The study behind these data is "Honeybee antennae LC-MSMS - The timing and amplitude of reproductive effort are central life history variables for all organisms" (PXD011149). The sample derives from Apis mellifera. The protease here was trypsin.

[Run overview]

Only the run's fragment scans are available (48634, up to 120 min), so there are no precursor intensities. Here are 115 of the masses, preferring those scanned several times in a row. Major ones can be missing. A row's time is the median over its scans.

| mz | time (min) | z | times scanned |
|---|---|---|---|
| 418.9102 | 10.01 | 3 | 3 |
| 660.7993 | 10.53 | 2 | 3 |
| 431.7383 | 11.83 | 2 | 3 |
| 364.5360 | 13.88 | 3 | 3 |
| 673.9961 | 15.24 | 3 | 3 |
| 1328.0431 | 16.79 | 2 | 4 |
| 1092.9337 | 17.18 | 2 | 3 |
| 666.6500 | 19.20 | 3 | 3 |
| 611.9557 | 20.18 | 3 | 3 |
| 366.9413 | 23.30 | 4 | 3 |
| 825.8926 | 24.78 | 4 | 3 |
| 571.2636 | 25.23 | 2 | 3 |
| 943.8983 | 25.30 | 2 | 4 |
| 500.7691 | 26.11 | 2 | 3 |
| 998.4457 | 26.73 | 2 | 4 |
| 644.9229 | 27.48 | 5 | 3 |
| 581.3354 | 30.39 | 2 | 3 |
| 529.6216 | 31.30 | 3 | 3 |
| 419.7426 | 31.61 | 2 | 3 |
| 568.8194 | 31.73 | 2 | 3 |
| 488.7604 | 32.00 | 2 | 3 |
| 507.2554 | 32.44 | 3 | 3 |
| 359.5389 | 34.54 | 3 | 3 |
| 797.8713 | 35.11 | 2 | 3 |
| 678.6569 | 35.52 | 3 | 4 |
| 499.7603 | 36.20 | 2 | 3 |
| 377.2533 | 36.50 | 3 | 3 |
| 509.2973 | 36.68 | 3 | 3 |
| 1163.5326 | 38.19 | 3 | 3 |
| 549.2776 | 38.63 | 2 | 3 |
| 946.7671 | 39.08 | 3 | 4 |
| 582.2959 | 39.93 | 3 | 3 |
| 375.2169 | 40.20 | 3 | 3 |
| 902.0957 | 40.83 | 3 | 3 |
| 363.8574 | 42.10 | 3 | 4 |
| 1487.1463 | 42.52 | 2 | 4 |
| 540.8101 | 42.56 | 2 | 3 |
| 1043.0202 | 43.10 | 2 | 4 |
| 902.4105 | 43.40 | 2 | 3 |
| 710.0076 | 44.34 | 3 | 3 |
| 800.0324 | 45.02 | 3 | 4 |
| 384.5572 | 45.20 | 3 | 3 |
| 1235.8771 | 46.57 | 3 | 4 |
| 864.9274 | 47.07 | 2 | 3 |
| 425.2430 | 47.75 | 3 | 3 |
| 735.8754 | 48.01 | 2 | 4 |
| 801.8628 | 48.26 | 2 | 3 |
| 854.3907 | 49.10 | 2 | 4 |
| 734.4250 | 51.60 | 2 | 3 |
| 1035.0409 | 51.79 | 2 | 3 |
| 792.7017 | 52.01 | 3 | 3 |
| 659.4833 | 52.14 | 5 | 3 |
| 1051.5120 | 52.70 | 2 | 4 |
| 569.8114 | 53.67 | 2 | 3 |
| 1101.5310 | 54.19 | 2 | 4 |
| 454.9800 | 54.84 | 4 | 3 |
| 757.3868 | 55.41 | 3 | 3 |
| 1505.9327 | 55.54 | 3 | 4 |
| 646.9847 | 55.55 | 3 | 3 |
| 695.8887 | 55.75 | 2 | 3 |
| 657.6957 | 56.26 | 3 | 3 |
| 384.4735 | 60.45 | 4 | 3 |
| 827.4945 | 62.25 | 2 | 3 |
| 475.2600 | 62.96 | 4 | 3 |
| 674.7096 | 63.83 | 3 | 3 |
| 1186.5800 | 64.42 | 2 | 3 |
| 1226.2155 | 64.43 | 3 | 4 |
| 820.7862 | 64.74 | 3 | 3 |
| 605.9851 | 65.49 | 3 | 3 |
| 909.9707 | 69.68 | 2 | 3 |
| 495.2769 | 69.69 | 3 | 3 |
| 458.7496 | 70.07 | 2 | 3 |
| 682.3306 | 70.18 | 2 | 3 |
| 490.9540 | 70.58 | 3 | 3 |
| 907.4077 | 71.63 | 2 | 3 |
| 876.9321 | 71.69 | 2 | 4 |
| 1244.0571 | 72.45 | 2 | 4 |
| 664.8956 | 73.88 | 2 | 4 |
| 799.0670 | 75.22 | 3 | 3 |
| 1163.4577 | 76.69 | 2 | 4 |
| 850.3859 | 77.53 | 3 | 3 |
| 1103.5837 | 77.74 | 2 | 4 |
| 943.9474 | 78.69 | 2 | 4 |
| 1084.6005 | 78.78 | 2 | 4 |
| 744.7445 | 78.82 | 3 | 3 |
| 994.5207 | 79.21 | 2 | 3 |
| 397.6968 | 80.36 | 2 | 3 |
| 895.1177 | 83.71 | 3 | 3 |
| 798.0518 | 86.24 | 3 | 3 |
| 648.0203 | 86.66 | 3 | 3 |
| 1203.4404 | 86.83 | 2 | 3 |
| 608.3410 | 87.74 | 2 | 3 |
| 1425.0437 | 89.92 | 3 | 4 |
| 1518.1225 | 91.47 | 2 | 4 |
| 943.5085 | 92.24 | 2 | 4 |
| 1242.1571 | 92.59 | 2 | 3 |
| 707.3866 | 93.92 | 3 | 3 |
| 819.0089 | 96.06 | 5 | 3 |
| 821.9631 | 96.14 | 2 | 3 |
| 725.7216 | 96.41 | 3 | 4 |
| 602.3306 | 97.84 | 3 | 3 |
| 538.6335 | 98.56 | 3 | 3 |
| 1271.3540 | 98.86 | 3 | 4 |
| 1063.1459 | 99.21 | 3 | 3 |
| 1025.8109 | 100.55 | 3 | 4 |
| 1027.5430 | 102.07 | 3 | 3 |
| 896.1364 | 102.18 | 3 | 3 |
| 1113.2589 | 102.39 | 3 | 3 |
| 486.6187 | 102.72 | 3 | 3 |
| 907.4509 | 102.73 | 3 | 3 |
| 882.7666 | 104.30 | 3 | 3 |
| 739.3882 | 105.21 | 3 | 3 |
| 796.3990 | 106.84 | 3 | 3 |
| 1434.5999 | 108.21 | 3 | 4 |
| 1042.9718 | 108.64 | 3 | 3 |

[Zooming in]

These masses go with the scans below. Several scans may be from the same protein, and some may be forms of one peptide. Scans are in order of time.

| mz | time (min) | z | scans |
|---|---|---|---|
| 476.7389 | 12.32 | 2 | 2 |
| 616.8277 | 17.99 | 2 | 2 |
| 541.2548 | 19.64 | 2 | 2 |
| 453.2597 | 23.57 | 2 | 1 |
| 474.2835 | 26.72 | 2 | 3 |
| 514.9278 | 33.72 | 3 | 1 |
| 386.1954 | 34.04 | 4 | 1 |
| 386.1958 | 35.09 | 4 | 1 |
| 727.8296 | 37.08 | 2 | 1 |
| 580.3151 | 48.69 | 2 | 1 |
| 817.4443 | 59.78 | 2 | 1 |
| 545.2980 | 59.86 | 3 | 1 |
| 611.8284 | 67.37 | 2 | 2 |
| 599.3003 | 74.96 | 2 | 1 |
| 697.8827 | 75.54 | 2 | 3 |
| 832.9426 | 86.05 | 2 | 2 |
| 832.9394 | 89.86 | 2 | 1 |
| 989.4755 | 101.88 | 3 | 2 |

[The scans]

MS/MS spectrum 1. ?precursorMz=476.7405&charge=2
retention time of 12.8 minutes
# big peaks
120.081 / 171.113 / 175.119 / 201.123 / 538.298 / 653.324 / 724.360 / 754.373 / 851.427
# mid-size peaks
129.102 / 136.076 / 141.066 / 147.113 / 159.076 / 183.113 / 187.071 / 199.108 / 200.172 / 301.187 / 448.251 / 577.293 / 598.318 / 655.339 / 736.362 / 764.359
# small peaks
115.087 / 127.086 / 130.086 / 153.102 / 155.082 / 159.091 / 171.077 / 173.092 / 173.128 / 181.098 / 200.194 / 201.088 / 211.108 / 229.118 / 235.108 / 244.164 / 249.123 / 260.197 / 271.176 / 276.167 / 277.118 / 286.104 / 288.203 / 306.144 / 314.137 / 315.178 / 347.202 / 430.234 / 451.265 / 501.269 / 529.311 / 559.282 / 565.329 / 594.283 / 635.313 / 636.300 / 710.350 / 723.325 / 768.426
Rank 1: TPTDSYIR
Match probability: 99%
From: Vitellogenin (Vg, Q868N5)
Fragment ions: imm. Y 136.076, a2 171.113, y1 175.119, b2-H2O 181.098, b2 199.108, y2-NH3 271.176, y2 288.203, PTD internal 314.137, y3 451.265, y4 538.298, y5-H2O 635.313, y5-NH3 636.300, y5 653.324, y6-H2O 736.362, y6 754.373, y7 851.427

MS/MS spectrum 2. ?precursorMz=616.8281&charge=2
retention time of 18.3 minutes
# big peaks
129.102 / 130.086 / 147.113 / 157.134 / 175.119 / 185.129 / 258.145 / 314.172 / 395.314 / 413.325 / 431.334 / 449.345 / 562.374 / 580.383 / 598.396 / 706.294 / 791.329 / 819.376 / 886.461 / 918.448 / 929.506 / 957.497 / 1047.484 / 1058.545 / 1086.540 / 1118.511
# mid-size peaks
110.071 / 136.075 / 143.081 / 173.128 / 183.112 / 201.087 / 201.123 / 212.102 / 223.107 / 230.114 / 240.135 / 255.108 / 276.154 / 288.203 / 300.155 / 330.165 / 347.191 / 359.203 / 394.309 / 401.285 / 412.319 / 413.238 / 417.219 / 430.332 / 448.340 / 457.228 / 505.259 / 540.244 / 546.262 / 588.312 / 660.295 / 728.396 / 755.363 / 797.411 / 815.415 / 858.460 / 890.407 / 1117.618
Rank 1: DRETIISAAEK
Match probability: 99%
From: Vitellogenin (Vg, Q868N5)
Fragment ions: y1-H2O 129.102, y1-NH3 130.086, y1 147.113, SAA-H2O internal 212.102, SAA internal 230.114, b2-NH3 255.108, y2-H2O 258.145, y2 276.154, y3-NH3 330.165, y3 347.191, y5 505.259, b6 728.396, b7-H2O 797.411, a8 858.460, b8 886.461, a9 929.506, b9 957.497, a10 1058.545, b10 1086.540, y10 1117.618
Probably co-isolated: LAEVLC[Carbamidomethyl]EQNR/2 at m/z 616.31, with y1 175.119, b2 185.129, b3 314.172, b4 413.238, y3 417.219, y4 546.262, y5 706.294, y6 819.376, y7 918.448, y8 1047.484

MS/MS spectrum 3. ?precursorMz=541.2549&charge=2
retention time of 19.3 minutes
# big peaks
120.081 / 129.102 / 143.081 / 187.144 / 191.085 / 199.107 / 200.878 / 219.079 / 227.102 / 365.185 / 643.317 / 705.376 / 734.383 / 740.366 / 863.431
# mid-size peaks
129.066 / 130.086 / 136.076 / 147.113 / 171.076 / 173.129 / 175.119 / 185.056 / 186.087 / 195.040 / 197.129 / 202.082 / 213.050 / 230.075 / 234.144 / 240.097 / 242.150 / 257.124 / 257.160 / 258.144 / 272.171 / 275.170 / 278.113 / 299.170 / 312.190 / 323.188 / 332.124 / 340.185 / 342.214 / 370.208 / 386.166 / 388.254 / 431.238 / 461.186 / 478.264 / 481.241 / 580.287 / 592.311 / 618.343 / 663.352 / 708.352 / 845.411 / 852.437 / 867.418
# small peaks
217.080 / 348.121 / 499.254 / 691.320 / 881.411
Rank 1: SMEAANIMSK
Match probability: 99%
From: Vitellogenin (Vg, Q868N5)
Fragment ions: y1-H2O 129.102, y1-NH3 130.086, y1 147.113, a2 191.085, b2 219.079, y2 234.144, AAN internal 257.124, ANI internal 299.170, MEA internal 332.124, b3 348.121, y3 365.185, AANI internal 370.208, EAAN internal 386.166, y4 478.264, y5 592.311, y6 663.352, y7 734.383, y8-H2O 845.411, y8 863.431

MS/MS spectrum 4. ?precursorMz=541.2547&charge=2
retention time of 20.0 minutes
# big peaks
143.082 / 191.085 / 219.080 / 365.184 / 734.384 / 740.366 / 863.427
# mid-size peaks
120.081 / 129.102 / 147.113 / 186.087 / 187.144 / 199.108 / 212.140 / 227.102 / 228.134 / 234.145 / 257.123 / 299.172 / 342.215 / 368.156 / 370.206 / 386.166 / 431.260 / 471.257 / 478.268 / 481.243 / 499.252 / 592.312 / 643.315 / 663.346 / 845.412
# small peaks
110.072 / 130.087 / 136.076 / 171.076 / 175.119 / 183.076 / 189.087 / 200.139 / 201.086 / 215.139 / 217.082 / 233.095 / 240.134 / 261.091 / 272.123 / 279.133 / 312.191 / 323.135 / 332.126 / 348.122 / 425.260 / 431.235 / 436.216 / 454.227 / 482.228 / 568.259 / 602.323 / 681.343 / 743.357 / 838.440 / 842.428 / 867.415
The same precursor as scan 3. The peaks in common include that scan's y1, y2, y3, y4, y5, y6, y7 and y8.
Rank 1: SMEAANIMSK
Match probability: 99%
From: Vitellogenin (Vg, Q868N5)
Fragment ions: y1-H2O 129.102, y1-NH3 130.087, y1 147.113, a2 191.085, b2 219.080, y2 234.145, AAN internal 257.123, EAA internal 272.123, ANI internal 299.172, MEA internal 332.126, b3 348.122, y3 365.184, AANI internal 370.206, EAAN internal 386.166, y4 478.268, y5 592.312, y6 663.346, y7 734.384, y8-H2O 845.412, y8 863.427

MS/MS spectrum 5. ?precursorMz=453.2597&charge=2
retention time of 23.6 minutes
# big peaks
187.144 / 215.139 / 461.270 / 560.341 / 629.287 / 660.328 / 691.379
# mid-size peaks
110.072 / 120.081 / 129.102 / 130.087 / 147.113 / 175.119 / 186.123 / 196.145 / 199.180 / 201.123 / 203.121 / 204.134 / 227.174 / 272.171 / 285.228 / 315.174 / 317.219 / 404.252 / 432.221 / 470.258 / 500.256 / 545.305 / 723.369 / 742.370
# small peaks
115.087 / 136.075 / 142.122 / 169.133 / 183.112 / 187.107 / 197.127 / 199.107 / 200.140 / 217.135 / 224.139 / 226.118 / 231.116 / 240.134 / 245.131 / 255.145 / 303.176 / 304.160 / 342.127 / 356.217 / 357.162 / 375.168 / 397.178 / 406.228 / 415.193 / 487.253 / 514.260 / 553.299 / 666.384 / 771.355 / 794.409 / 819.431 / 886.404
Rank 1: TLMVGSLGK
Match probability: 99%
From: Vitellogenin (Vg, Q868N5)
Fragment ions: y1-H2O 129.102, y1-NH3 130.087, y1 147.113, SL-H2O internal 183.112, y2-H2O 186.123, y2-NH3 187.107, a2 187.144, b2-H2O 197.127, SL internal 201.123, MV-CO internal 203.121, y2 204.134, b2 215.139, LM-CO internal 217.135, MV internal 231.116, LM internal 245.131, y3 317.219, MVGS internal 375.168, y4 404.252, y5 461.270, y6 560.341, y7 691.379

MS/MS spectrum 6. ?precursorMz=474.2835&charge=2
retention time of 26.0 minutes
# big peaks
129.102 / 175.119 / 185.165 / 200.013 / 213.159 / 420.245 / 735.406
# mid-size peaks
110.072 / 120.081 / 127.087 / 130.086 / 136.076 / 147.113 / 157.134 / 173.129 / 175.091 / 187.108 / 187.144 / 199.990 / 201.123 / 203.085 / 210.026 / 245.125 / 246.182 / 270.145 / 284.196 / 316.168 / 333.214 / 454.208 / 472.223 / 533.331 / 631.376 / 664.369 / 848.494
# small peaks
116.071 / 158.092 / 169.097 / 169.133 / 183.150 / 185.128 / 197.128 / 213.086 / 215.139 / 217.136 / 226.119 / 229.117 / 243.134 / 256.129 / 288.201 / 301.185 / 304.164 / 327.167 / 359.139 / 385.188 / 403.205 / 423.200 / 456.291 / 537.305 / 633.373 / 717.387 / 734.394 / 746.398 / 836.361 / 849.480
Rank 1: VLAMISSVK
Match probability: 99%
From: Vitellogenin (Vg, Q868N5)
Fragment ions: y1-H2O 129.102, y1-NH3 130.086, y1 147.113, LA-CO internal 157.134, SV-H2O internal 169.097, IS-CO internal 173.129, AM-CO internal 175.091, LA internal 185.128, a2 185.165, SV internal 187.108, IS internal 201.123, AM internal 203.085, b2 213.159, y2 246.182, b3 284.196, LAM internal 316.168, y3 333.214, y4 420.245, y5 533.331, y6 664.369, y7 735.406, y8 848.494

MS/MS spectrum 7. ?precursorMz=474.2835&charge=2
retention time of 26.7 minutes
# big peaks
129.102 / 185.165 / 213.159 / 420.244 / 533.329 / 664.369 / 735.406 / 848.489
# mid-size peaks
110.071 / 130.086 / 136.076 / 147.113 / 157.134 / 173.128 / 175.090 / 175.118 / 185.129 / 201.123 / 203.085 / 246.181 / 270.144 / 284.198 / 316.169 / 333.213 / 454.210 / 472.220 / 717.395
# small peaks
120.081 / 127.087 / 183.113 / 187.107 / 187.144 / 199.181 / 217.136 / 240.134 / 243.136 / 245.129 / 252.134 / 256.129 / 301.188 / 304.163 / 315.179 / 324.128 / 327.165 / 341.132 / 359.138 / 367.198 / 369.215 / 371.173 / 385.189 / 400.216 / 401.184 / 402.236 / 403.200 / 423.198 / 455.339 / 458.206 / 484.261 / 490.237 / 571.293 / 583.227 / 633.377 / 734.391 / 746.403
The same precursor as scan 6. Shared peaks include scan 6's y1, y2, y3, y4, y5, y6, y7 and y8.
Rank 1: VLAMISSVK
Match probability: 99%
From: Vitellogenin (Vg, Q868N5)
Fragment ions: y1-H2O 129.102, y1-NH3 130.086, y1 147.113, LA-CO internal 157.134, IS-CO internal 173.128, AM-CO internal 175.090, IS-H2O internal 183.113, LA internal 185.129, a2 185.165, SV internal 187.107, IS internal 201.123, AM internal 203.085, b2 213.159, y2 246.181, b3 284.198, LAM internal 316.169, y3 333.213, y4-H2O 402.236, AMIS internal 403.200, y4 420.244, y5 533.329, y6 664.369, y7-H2O 717.395, y7 735.406, y8 848.489

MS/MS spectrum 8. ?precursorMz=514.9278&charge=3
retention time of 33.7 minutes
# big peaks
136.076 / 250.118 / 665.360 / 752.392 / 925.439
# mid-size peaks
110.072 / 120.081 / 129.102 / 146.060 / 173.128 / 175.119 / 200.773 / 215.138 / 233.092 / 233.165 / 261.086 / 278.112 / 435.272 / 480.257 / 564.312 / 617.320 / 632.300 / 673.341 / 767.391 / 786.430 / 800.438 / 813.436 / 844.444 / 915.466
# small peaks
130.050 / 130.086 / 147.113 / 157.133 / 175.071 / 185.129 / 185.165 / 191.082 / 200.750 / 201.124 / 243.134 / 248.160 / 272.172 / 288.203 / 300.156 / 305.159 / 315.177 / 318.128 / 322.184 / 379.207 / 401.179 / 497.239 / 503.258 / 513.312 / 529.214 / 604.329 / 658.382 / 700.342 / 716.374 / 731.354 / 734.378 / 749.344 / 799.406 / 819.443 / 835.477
Rank 1: SIHNNYPVHTFGR at M+1
Match probability: 98%
From: Vitellogenin (Vg, Q868N5)
Fragment ions: imm. H 110.072, imm. F 120.081, imm. Y 136.076, a2 173.128, y1 175.119, b2 201.124, y5-H2O²⁺ 300.156, y3 379.207, y4 480.257, HNNY internal 529.214, y5 617.320, y6 716.374, y7 813.436, b8 925.439

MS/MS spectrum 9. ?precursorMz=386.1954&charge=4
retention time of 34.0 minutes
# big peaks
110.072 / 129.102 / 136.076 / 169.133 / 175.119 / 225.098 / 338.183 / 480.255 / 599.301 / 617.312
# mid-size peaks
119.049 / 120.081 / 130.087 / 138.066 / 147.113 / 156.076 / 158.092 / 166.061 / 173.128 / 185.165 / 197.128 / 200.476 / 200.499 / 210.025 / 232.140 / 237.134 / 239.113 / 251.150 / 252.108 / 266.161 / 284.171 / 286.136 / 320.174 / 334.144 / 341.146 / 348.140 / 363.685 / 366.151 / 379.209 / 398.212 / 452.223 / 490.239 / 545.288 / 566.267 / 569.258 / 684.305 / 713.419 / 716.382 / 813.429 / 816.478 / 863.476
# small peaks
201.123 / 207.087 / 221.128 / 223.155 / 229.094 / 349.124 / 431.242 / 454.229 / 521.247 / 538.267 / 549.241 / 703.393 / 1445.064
Rank 1: SIHNNYPVHTFGR
Match probability: 99%
From: Vitellogenin (Vg, Q868N5)
Fragment ions: imm. H 110.072, imm. F 120.081, imm. Y 136.076, y1-NH3 158.092, PV-CO internal 169.133, a2 173.128, y1 175.119, PV internal 197.128, b2 201.123, IH-CO internal 223.155, NN internal 229.094, y2 232.140, VH internal 237.134, HT internal 239.113, IH internal 251.150, HN internal 252.108, b3-H2O 320.174, b3 338.183, HNN internal 366.151, y3 379.209, y7-H2O²⁺ 398.212, b4 452.223, b8-H2O²⁺ 454.229, y4 480.255, b5-NH3 549.241, b5 566.267, y5-H2O 599.301, y5 617.312, y6 716.382, y7 813.429

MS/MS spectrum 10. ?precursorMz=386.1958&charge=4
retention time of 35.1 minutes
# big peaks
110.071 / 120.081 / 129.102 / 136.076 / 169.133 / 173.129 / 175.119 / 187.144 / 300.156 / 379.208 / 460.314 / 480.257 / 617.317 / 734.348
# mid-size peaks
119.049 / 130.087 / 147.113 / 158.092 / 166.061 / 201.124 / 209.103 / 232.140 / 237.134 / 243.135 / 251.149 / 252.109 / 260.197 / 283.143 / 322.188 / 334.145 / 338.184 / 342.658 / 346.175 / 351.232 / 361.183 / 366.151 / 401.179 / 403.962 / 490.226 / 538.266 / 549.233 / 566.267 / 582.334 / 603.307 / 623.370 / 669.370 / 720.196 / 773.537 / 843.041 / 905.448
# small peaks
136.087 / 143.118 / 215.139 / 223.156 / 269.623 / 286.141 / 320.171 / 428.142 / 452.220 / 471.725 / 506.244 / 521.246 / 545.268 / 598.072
The same precursor as scan 9. The peaks in common include that scan's b3, b4, b5, y1, y2, y3, y4 and y5.
Rank 1: SIHNNYPVHTFGR
Match probability: 99%
From: Vitellogenin (Vg, Q868N5)
Fragment ions: imm. H 110.071, imm. F 120.081, imm. Y 136.076, y1-NH3 158.092, a2 173.129, y1 175.119, b2 201.124, IH-CO internal 223.156, y2 232.140, VH internal 237.134, IH internal 251.149, HN internal 252.109, y5-H2O²⁺ 300.156, b3-H2O 320.171, b3 338.184, HNN internal 366.151, y3 379.208, b4 452.220, y4 480.257, b5 566.267, y5 617.317

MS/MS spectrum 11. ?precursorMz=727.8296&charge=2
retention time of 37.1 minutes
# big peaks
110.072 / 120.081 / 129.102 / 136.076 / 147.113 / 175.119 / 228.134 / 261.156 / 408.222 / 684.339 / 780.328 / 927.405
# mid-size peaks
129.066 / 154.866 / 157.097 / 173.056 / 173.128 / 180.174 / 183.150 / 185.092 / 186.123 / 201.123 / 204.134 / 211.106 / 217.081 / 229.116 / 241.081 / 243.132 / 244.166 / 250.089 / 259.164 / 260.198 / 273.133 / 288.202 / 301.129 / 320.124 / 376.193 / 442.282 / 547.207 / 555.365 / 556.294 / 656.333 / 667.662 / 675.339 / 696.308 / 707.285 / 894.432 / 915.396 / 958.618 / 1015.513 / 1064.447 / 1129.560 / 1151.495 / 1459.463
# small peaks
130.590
Rank 1: INYHFGMTDNSR
Match probability: 99%
From: Vitellogenin (Vg, Q868N5)
Fragment ions: imm. H 110.072, imm. F 120.081, imm. Y 136.076, y1 175.119, b2-NH3 211.106, TD internal 217.081, b2 228.134, YH-CO internal 273.133, YH internal 301.129, y3 376.193, y7 780.328, y8 927.405, y9 1064.447

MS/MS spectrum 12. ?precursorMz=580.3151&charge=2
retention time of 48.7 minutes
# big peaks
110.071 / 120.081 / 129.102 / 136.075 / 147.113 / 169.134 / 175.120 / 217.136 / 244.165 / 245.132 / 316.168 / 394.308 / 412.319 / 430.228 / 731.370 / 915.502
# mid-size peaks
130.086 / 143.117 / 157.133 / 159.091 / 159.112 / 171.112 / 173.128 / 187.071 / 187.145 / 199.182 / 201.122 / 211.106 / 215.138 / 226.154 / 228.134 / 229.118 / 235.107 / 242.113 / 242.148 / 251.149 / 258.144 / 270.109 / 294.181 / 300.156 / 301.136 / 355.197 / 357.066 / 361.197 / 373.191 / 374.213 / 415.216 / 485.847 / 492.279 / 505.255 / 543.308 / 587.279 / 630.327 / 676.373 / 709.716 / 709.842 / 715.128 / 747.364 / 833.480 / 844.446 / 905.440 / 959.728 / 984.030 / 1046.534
Rank 1: IMALGMIGEPK
Match probability: 99%
From: Vitellogenin (Vg, Q868N5)
Fragment ions: y1-H2O 129.102, y1-NH3 130.086, LG-CO internal 143.117, y1 147.113, LG internal 171.112, GE internal 187.071, a2 217.136, y2-H2O 226.154, ALG internal 242.148, y2 244.165, b2 245.132, IGE internal 300.156, b3 316.168, y3-H2O 355.197, MALG internal 373.191, y4 430.228, y5 543.308, y7 731.370, y8 844.446, y9 915.502, y10 1046.534

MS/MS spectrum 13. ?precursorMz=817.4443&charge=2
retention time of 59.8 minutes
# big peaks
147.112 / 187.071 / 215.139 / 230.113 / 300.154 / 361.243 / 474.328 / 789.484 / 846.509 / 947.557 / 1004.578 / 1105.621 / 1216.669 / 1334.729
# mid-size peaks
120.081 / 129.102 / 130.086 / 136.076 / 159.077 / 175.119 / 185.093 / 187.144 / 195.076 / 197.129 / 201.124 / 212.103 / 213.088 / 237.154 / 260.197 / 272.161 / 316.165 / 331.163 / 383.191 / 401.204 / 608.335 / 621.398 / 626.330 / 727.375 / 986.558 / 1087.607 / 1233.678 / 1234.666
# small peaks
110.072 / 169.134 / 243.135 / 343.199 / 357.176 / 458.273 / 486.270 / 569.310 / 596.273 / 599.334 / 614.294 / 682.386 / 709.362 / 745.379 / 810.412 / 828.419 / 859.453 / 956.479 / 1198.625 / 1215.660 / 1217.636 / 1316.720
Rank 1: DAITQTGTGPAFLTIK
Match probability: 99%
From: Vitellogenin (Vg, Q868N5)
Fragment ions: imm. F 120.081, y1-H2O 129.102, y1-NH3 130.086, y1 147.112, a2 159.077, b2 187.071, IT-CO internal 187.144, IT-H2O internal 197.129, TQ-H2O internal 212.103, IT internal 215.139, TQ internal 230.113, y2 260.197, a3 272.161, b3 300.154, PAF internal 316.165, TQT internal 331.163, ITQ internal 343.199, y3 361.243, b4-H2O 383.191, b4 401.204, y4 474.328, y12-H2O²⁺ 608.335, y5 621.398, y7 789.484, y8 846.509, y9 947.557, y10-H2O 986.558, y10 1004.578, y11-H2O 1087.607, y11 1105.621, y12-H2O 1215.660, y12-NH3 1216.669, y12 1233.678, y13-H2O 1316.720, y13 1334.729

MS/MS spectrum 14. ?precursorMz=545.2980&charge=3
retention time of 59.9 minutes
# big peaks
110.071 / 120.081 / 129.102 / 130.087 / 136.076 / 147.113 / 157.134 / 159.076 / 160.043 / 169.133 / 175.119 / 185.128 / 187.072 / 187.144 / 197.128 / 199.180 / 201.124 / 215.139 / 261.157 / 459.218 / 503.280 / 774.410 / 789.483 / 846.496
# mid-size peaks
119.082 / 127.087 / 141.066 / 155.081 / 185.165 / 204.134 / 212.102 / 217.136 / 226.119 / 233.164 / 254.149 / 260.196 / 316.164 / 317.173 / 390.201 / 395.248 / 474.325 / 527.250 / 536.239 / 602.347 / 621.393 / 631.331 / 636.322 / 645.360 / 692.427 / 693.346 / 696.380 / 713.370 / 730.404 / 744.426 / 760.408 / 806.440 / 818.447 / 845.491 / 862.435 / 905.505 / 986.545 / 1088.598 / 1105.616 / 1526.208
The same neutral mass as scan 13, at another charge and at about the same time. Shared peaks include that scan's b2, y1, y2, y4, y5, y7, y8 and y11.
Rank 1: DAITQTGTGPAFLTIK
Match probability: 99%
From: Vitellogenin (Vg, Q868N5)
Fragment ions: imm. F 120.081, y1-H2O 129.102, y1-NH3 130.087, y1 147.113, a2 159.076, b2 187.072, GPA internal 226.119, y2 260.196, PAF internal 316.164, y7²⁺ 395.248, y4 474.325, y5 621.393, y6 692.427, y7 789.483, y8 846.496, y10-H2O 986.545, y11-NH3 1088.598, y11 1105.616

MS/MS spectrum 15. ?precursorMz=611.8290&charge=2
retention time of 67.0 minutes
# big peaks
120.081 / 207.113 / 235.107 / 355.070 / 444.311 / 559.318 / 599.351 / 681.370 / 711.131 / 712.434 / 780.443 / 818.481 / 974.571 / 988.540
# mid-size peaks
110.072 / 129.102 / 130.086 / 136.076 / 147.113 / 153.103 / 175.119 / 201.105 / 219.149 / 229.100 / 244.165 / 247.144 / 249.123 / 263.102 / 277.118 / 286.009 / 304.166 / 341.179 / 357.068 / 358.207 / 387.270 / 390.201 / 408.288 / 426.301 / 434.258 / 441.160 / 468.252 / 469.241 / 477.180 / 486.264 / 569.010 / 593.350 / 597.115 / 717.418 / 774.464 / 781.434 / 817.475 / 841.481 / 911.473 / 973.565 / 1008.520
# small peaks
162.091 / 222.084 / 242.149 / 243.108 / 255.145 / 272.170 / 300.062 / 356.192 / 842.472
Rank 1: SFFELLQNPK
Match probability: 99%
From: Vitellogenin (Vg, Q868N5)
Fragment ions: imm. F 120.081, y1-H2O 129.102, y1-NH3 130.086, y1 147.113, a2 207.113, b2 235.107, y2 244.165, y3-NH3 341.179, LQN internal 356.192, y3 358.207, FEL internal 390.201, y4-H2O 468.252, y4-NH3 469.241, y4 486.264, y5 599.351, y6 712.434, y7 841.481, y8 988.540
Probably co-isolated: VFGVTTLDIVR/2 at m/z 610.36, with y1 175.119, b2 247.144, b3 304.166, y3 387.270, y7 817.475, y9 973.565

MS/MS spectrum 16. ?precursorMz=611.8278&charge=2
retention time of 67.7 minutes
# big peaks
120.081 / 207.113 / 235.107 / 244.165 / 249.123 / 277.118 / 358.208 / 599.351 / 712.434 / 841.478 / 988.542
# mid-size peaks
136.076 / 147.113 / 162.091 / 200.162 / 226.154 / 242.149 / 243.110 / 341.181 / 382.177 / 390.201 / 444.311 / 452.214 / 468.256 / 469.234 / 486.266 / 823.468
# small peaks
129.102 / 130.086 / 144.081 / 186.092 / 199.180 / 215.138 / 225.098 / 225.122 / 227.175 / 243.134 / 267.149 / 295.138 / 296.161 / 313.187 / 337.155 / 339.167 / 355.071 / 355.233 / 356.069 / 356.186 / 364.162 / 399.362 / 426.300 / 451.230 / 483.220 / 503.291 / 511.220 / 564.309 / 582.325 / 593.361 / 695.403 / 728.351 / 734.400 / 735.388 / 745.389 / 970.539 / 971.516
Same precursor as scan 15. Shared peaks include scan 15's y1, y2, y3, y4, y5, y6, y7 and y8.
Rank 1: SFFELLQNPK
Match probability: 99%
From: Vitellogenin (Vg, Q868N5)
Fragment ions: imm. F 120.081, y1-H2O 129.102, y1-NH3 130.086, y1 147.113, LL-CO internal 199.180, a2 207.113, EL-CO internal 215.138, EL-H2O internal 225.122, y2-H2O 226.154, LL internal 227.175, b2 235.107, LQ internal 242.149, QN internal 243.110, EL internal 243.134, y2 244.165, FE-CO internal 249.123, FE internal 277.118, y3-NH3 341.181, LLQ internal 355.233, y3 358.208, b3-H2O 364.162, b3 382.177, FEL internal 390.201, y4-H2O 468.256, a4 483.220, y4 486.266, b4 511.220, y5-NH3 582.325, y5 599.351, y6-NH3 695.403, y6 712.434, y7-H2O 823.468, y7 841.478, y8-H2O 970.539, y8-NH3 971.516, y8 988.542

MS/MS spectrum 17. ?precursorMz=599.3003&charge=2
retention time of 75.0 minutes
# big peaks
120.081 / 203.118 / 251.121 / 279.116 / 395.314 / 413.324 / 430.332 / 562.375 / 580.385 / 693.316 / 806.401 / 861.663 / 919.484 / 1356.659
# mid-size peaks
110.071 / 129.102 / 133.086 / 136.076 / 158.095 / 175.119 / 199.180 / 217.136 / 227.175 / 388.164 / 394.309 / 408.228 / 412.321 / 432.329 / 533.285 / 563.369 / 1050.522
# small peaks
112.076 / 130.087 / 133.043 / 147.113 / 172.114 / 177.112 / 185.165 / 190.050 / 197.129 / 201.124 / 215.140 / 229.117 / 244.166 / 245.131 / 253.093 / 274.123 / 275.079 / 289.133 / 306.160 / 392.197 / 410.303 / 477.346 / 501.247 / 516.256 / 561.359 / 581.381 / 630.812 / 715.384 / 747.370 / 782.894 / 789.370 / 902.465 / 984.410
Rank 1: FMILC[Carbamidomethyl]NLMR
Match probability: 99%
From: Vitellogenin (Vg, Q868N5)
Fragment ions: imm. F 120.081, imm. C(cam) 133.043, y1 175.119, IL-CO internal 199.180, MI-CO internal 217.136, IL internal 227.175, MI internal 245.131, a2 251.121, LC[Carbamidomethyl] internal 274.123, C[Carbamidomethyl]N internal 275.079, b2 279.116, y2-NH3 289.133, y2 306.160, LC[Carbamidomethyl]N internal 388.164, b3 392.197, ILC[Carbamidomethyl]N internal 501.247, y4-NH3 516.256, y4 533.285, y5 693.316, y6-NH3 789.370, y6 806.401, y7-NH3 902.465, y7 919.484, y8 1050.522

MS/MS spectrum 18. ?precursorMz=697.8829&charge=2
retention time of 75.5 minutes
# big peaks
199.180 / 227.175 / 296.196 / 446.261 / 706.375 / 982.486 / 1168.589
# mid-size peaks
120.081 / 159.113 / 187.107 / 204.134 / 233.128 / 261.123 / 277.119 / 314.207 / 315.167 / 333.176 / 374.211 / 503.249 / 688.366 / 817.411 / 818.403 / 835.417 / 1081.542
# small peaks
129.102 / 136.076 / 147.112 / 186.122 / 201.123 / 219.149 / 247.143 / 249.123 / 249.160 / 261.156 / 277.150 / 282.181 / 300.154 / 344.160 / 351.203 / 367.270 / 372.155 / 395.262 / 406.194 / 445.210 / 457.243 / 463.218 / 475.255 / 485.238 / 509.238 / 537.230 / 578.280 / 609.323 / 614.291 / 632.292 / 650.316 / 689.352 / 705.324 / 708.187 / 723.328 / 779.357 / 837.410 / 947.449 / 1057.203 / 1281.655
Rank 1: ILSVFEPYLEGK
Match probability: 99%
From: Vitellogenin (Vg, Q868N5)
Fragment ions: imm. F 120.081, y1-H2O 129.102, imm. Y 136.076, y1 147.112, y2-H2O 186.122, y2-NH3 187.107, a2 199.180, LS internal 201.123, y2 204.134, VF-CO internal 219.149, b2 227.175, PY-CO internal 233.128, VF internal 247.143, FE-CO internal 249.123, PY internal 261.123, FE internal 277.119, b3-H2O 296.196, LEG internal 300.154, b3 314.207, y3-H2O 315.167, y3 333.176, b4-H2O 395.262, YLE internal 406.194, y4 446.261, SVFE internal 463.218, EPYL internal 503.249, FEPY internal 537.230, y5 609.323, y6-H2O 688.366, y6-NH3 689.352, y6 706.375, y7-H2O 817.411, y7 835.417, y8 982.486, y10 1168.589

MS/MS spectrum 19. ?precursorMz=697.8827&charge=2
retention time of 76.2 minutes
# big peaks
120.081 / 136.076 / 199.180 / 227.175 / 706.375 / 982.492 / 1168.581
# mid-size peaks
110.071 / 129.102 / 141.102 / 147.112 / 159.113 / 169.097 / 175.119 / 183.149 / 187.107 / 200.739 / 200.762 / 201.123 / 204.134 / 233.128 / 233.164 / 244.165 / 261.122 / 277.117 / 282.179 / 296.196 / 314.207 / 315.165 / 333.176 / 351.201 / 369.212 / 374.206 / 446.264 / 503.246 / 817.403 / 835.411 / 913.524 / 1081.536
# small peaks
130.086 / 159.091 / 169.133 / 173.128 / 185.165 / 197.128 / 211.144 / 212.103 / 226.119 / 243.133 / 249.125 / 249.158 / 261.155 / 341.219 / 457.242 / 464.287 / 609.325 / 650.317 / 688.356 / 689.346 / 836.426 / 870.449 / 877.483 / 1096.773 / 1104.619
The same precursor as scan 18. Recurring here: that scan's y2, y3, y4, y5, y6, y7, y8 and y10.
Rank 1: ILSVFEPYLEGK
Match probability: 99%
From: Vitellogenin (Vg, Q868N5)
Fragment ions: imm. F 120.081, y1-H2O 129.102, y1-NH3 130.086, imm. Y 136.076, y1 147.112, LS-CO internal 173.128, y2-NH3 187.107, a2 199.180, LS internal 201.123, y2 204.134, b2 227.175, PY-CO internal 233.128, LE internal 243.133, FE-CO internal 249.125, PY internal 261.122, FE internal 277.117, b3-H2O 296.196, b3 314.207, y3-H2O 315.165, y3 333.176, PYL internal 374.206, y4 446.264, EPYL internal 503.246, y5 609.325, y6-H2O 688.356, y6-NH3 689.346, y6 706.375, y7-H2O 817.403, y7 835.411, y8 982.492, y9 1081.536, y10 1168.581

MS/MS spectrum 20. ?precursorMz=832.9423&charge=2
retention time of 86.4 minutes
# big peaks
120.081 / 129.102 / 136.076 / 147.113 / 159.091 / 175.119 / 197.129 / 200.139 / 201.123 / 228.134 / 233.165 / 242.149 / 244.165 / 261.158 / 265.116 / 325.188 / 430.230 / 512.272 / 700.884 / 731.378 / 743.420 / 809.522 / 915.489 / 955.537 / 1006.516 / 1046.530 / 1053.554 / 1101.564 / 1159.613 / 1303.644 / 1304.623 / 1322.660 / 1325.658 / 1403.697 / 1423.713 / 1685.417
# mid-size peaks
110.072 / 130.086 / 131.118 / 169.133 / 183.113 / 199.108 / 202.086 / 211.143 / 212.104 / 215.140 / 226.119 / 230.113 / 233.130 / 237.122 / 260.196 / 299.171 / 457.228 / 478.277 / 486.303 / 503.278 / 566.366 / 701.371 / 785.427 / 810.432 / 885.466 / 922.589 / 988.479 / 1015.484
Relative to scan 12, this peptide measures about 505.25 Da heavier. Shared peaks include that scan's y1, y2, y4, y7, y9 and y10.
Rank 1: IQTYIMALGMIGEPK
Match probability: 99%
From: Vitellogenin (Vg, Q868N5)
Fragment ions: y1-H2O 129.102, y1-NH3 130.086, imm. Y 136.076, y1 147.113, b2 242.149, y2 244.165, b3-H2O 325.188, y4 430.230, y7 731.378, y9 915.489, y10 1046.530, y11 1159.613, y12 1322.660, b13-H2O 1403.697, y13 1423.713

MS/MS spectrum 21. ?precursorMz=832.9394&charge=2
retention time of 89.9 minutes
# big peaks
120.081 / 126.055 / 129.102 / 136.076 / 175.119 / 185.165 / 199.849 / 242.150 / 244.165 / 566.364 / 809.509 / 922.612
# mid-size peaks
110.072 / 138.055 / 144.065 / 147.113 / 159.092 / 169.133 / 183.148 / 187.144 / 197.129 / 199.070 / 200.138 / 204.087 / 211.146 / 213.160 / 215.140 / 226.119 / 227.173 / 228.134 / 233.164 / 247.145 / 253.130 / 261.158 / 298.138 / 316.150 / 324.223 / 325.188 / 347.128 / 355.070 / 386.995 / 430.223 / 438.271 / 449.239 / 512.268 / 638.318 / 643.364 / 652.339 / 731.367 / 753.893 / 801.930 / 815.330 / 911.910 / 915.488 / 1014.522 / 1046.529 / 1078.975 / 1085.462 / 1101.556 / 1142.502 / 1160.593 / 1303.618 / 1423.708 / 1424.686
Same precursor as scan 20, but 3 min later. Recurring here: that scan's b2, y1, y2, y4, y7, y9, y10 and y13.
Rank 1: IQTYIMALGMIGEPK
Match probability: 99%
From: Vitellogenin (Vg, Q868N5)
Fragment ions: y1-H2O 129.102, imm. Y 136.076, y1 147.113, b2 242.150, y2 244.165, b3-H2O 325.188, y4 430.223, y9-H2O²⁺ 449.239, y7 731.367, y9 915.488, y10 1046.529, y13 1423.708

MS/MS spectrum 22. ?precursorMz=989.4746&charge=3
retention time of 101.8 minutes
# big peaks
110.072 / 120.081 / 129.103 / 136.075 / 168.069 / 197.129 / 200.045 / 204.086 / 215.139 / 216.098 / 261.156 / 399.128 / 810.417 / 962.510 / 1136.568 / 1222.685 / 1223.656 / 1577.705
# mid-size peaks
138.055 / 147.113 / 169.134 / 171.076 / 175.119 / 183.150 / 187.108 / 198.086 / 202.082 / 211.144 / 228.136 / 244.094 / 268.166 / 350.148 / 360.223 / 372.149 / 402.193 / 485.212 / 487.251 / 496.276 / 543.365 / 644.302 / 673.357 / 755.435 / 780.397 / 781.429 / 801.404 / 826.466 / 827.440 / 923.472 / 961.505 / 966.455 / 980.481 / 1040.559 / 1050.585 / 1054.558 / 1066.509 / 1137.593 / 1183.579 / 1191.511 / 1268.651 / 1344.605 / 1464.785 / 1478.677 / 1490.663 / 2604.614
Rank 1: VSNEQFLNTAATLSFC[Carbamidomethyl]EMIHNAQVNK
Match probability: 90%
From: Vitellogenin (Vg, Q868N5)
Fragment ions: imm. H 110.072, imm. F 120.081, y1-H2O 129.103, y1 147.113, b2 187.108, y2 261.156, y3 360.223, NEQ internal 372.149, y6 673.357, y7 810.417, y9 1054.558, y19-NH3²⁺ 1066.509, y10 1183.579, b24-H2O²⁺ 1344.605, y12 1490.663, y13 1577.705

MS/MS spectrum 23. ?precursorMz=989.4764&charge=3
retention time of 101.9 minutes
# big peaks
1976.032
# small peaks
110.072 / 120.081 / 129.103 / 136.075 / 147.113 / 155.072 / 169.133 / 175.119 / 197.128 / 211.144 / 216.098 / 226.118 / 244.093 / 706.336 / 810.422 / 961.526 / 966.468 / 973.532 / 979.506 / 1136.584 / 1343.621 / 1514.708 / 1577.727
Same precursor as scan 22 and at about the same time. Shared peaks include scan 22's y1, y7 and y13.
Rank 1: VSNEQFLNTAATLSFC[Carbamidomethyl]EMIHNAQVNK
Match probability: 60%
Other possibilities: none of these (40%)
From: Vitellogenin (Vg, Q868N5), if the peptide is right
Fragment ions: imm. H 110.072, imm. F 120.081, y1-H2O 129.103, y1 147.113, y7 810.422, y11 1343.621, y13 1577.727

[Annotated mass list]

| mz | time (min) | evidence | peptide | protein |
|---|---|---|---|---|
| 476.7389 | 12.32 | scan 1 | TPTDSYIR | Vg |
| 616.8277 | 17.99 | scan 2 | DRETIISAAEK | Vg |
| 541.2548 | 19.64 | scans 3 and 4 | SMEAANIMSK | Vg |
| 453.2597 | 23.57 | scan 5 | TLMVGSLGK | Vg |
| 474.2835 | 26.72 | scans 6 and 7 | VLAMISSVK | Vg |
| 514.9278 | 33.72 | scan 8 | SIHNNYPVHTFGR at M+1 | Vg |
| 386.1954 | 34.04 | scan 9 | SIHNNYPVHTFGR | Vg |
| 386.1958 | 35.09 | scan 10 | SIHNNYPVHTFGR | Vg |
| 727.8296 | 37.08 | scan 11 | INYHFGMTDNSR | Vg |
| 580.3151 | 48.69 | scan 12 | IMALGMIGEPK | Vg |
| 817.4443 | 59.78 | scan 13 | DAITQTGTGPAFLTIK | Vg |
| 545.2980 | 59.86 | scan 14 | DAITQTGTGPAFLTIK | Vg |
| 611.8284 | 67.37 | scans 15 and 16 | SFFELLQNPK | Vg |
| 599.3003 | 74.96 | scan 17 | FMILC[Carbamidomethyl]NLMR | Vg |
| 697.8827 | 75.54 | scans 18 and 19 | ILSVFEPYLEGK | Vg |
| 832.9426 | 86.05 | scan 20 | IQTYIMALGMIGEPK | Vg |
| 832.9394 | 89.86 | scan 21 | IQTYIMALGMIGEPK | Vg |
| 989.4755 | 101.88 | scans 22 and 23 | VSNEQFLNTAATLSFC[Carbamidomethyl]EMIHNAQVNK | Vg |

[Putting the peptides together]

- Scans 1, 2, 3, 4, 5, 6, 7, 8, 9, 10, 11, 12, 13, 14, 15, 16, 17, 18, 19, 20, 21 and 22: 14 peptides of Vitellogenin (Vg, Q868N5). These scans cover residues 226-237, 451-459, 499-514, 524-533, 540-583, 585-597, 630-656, 665-673, 827-835 and 847-857 of its 1770 residues. Scan 23 may belong here too.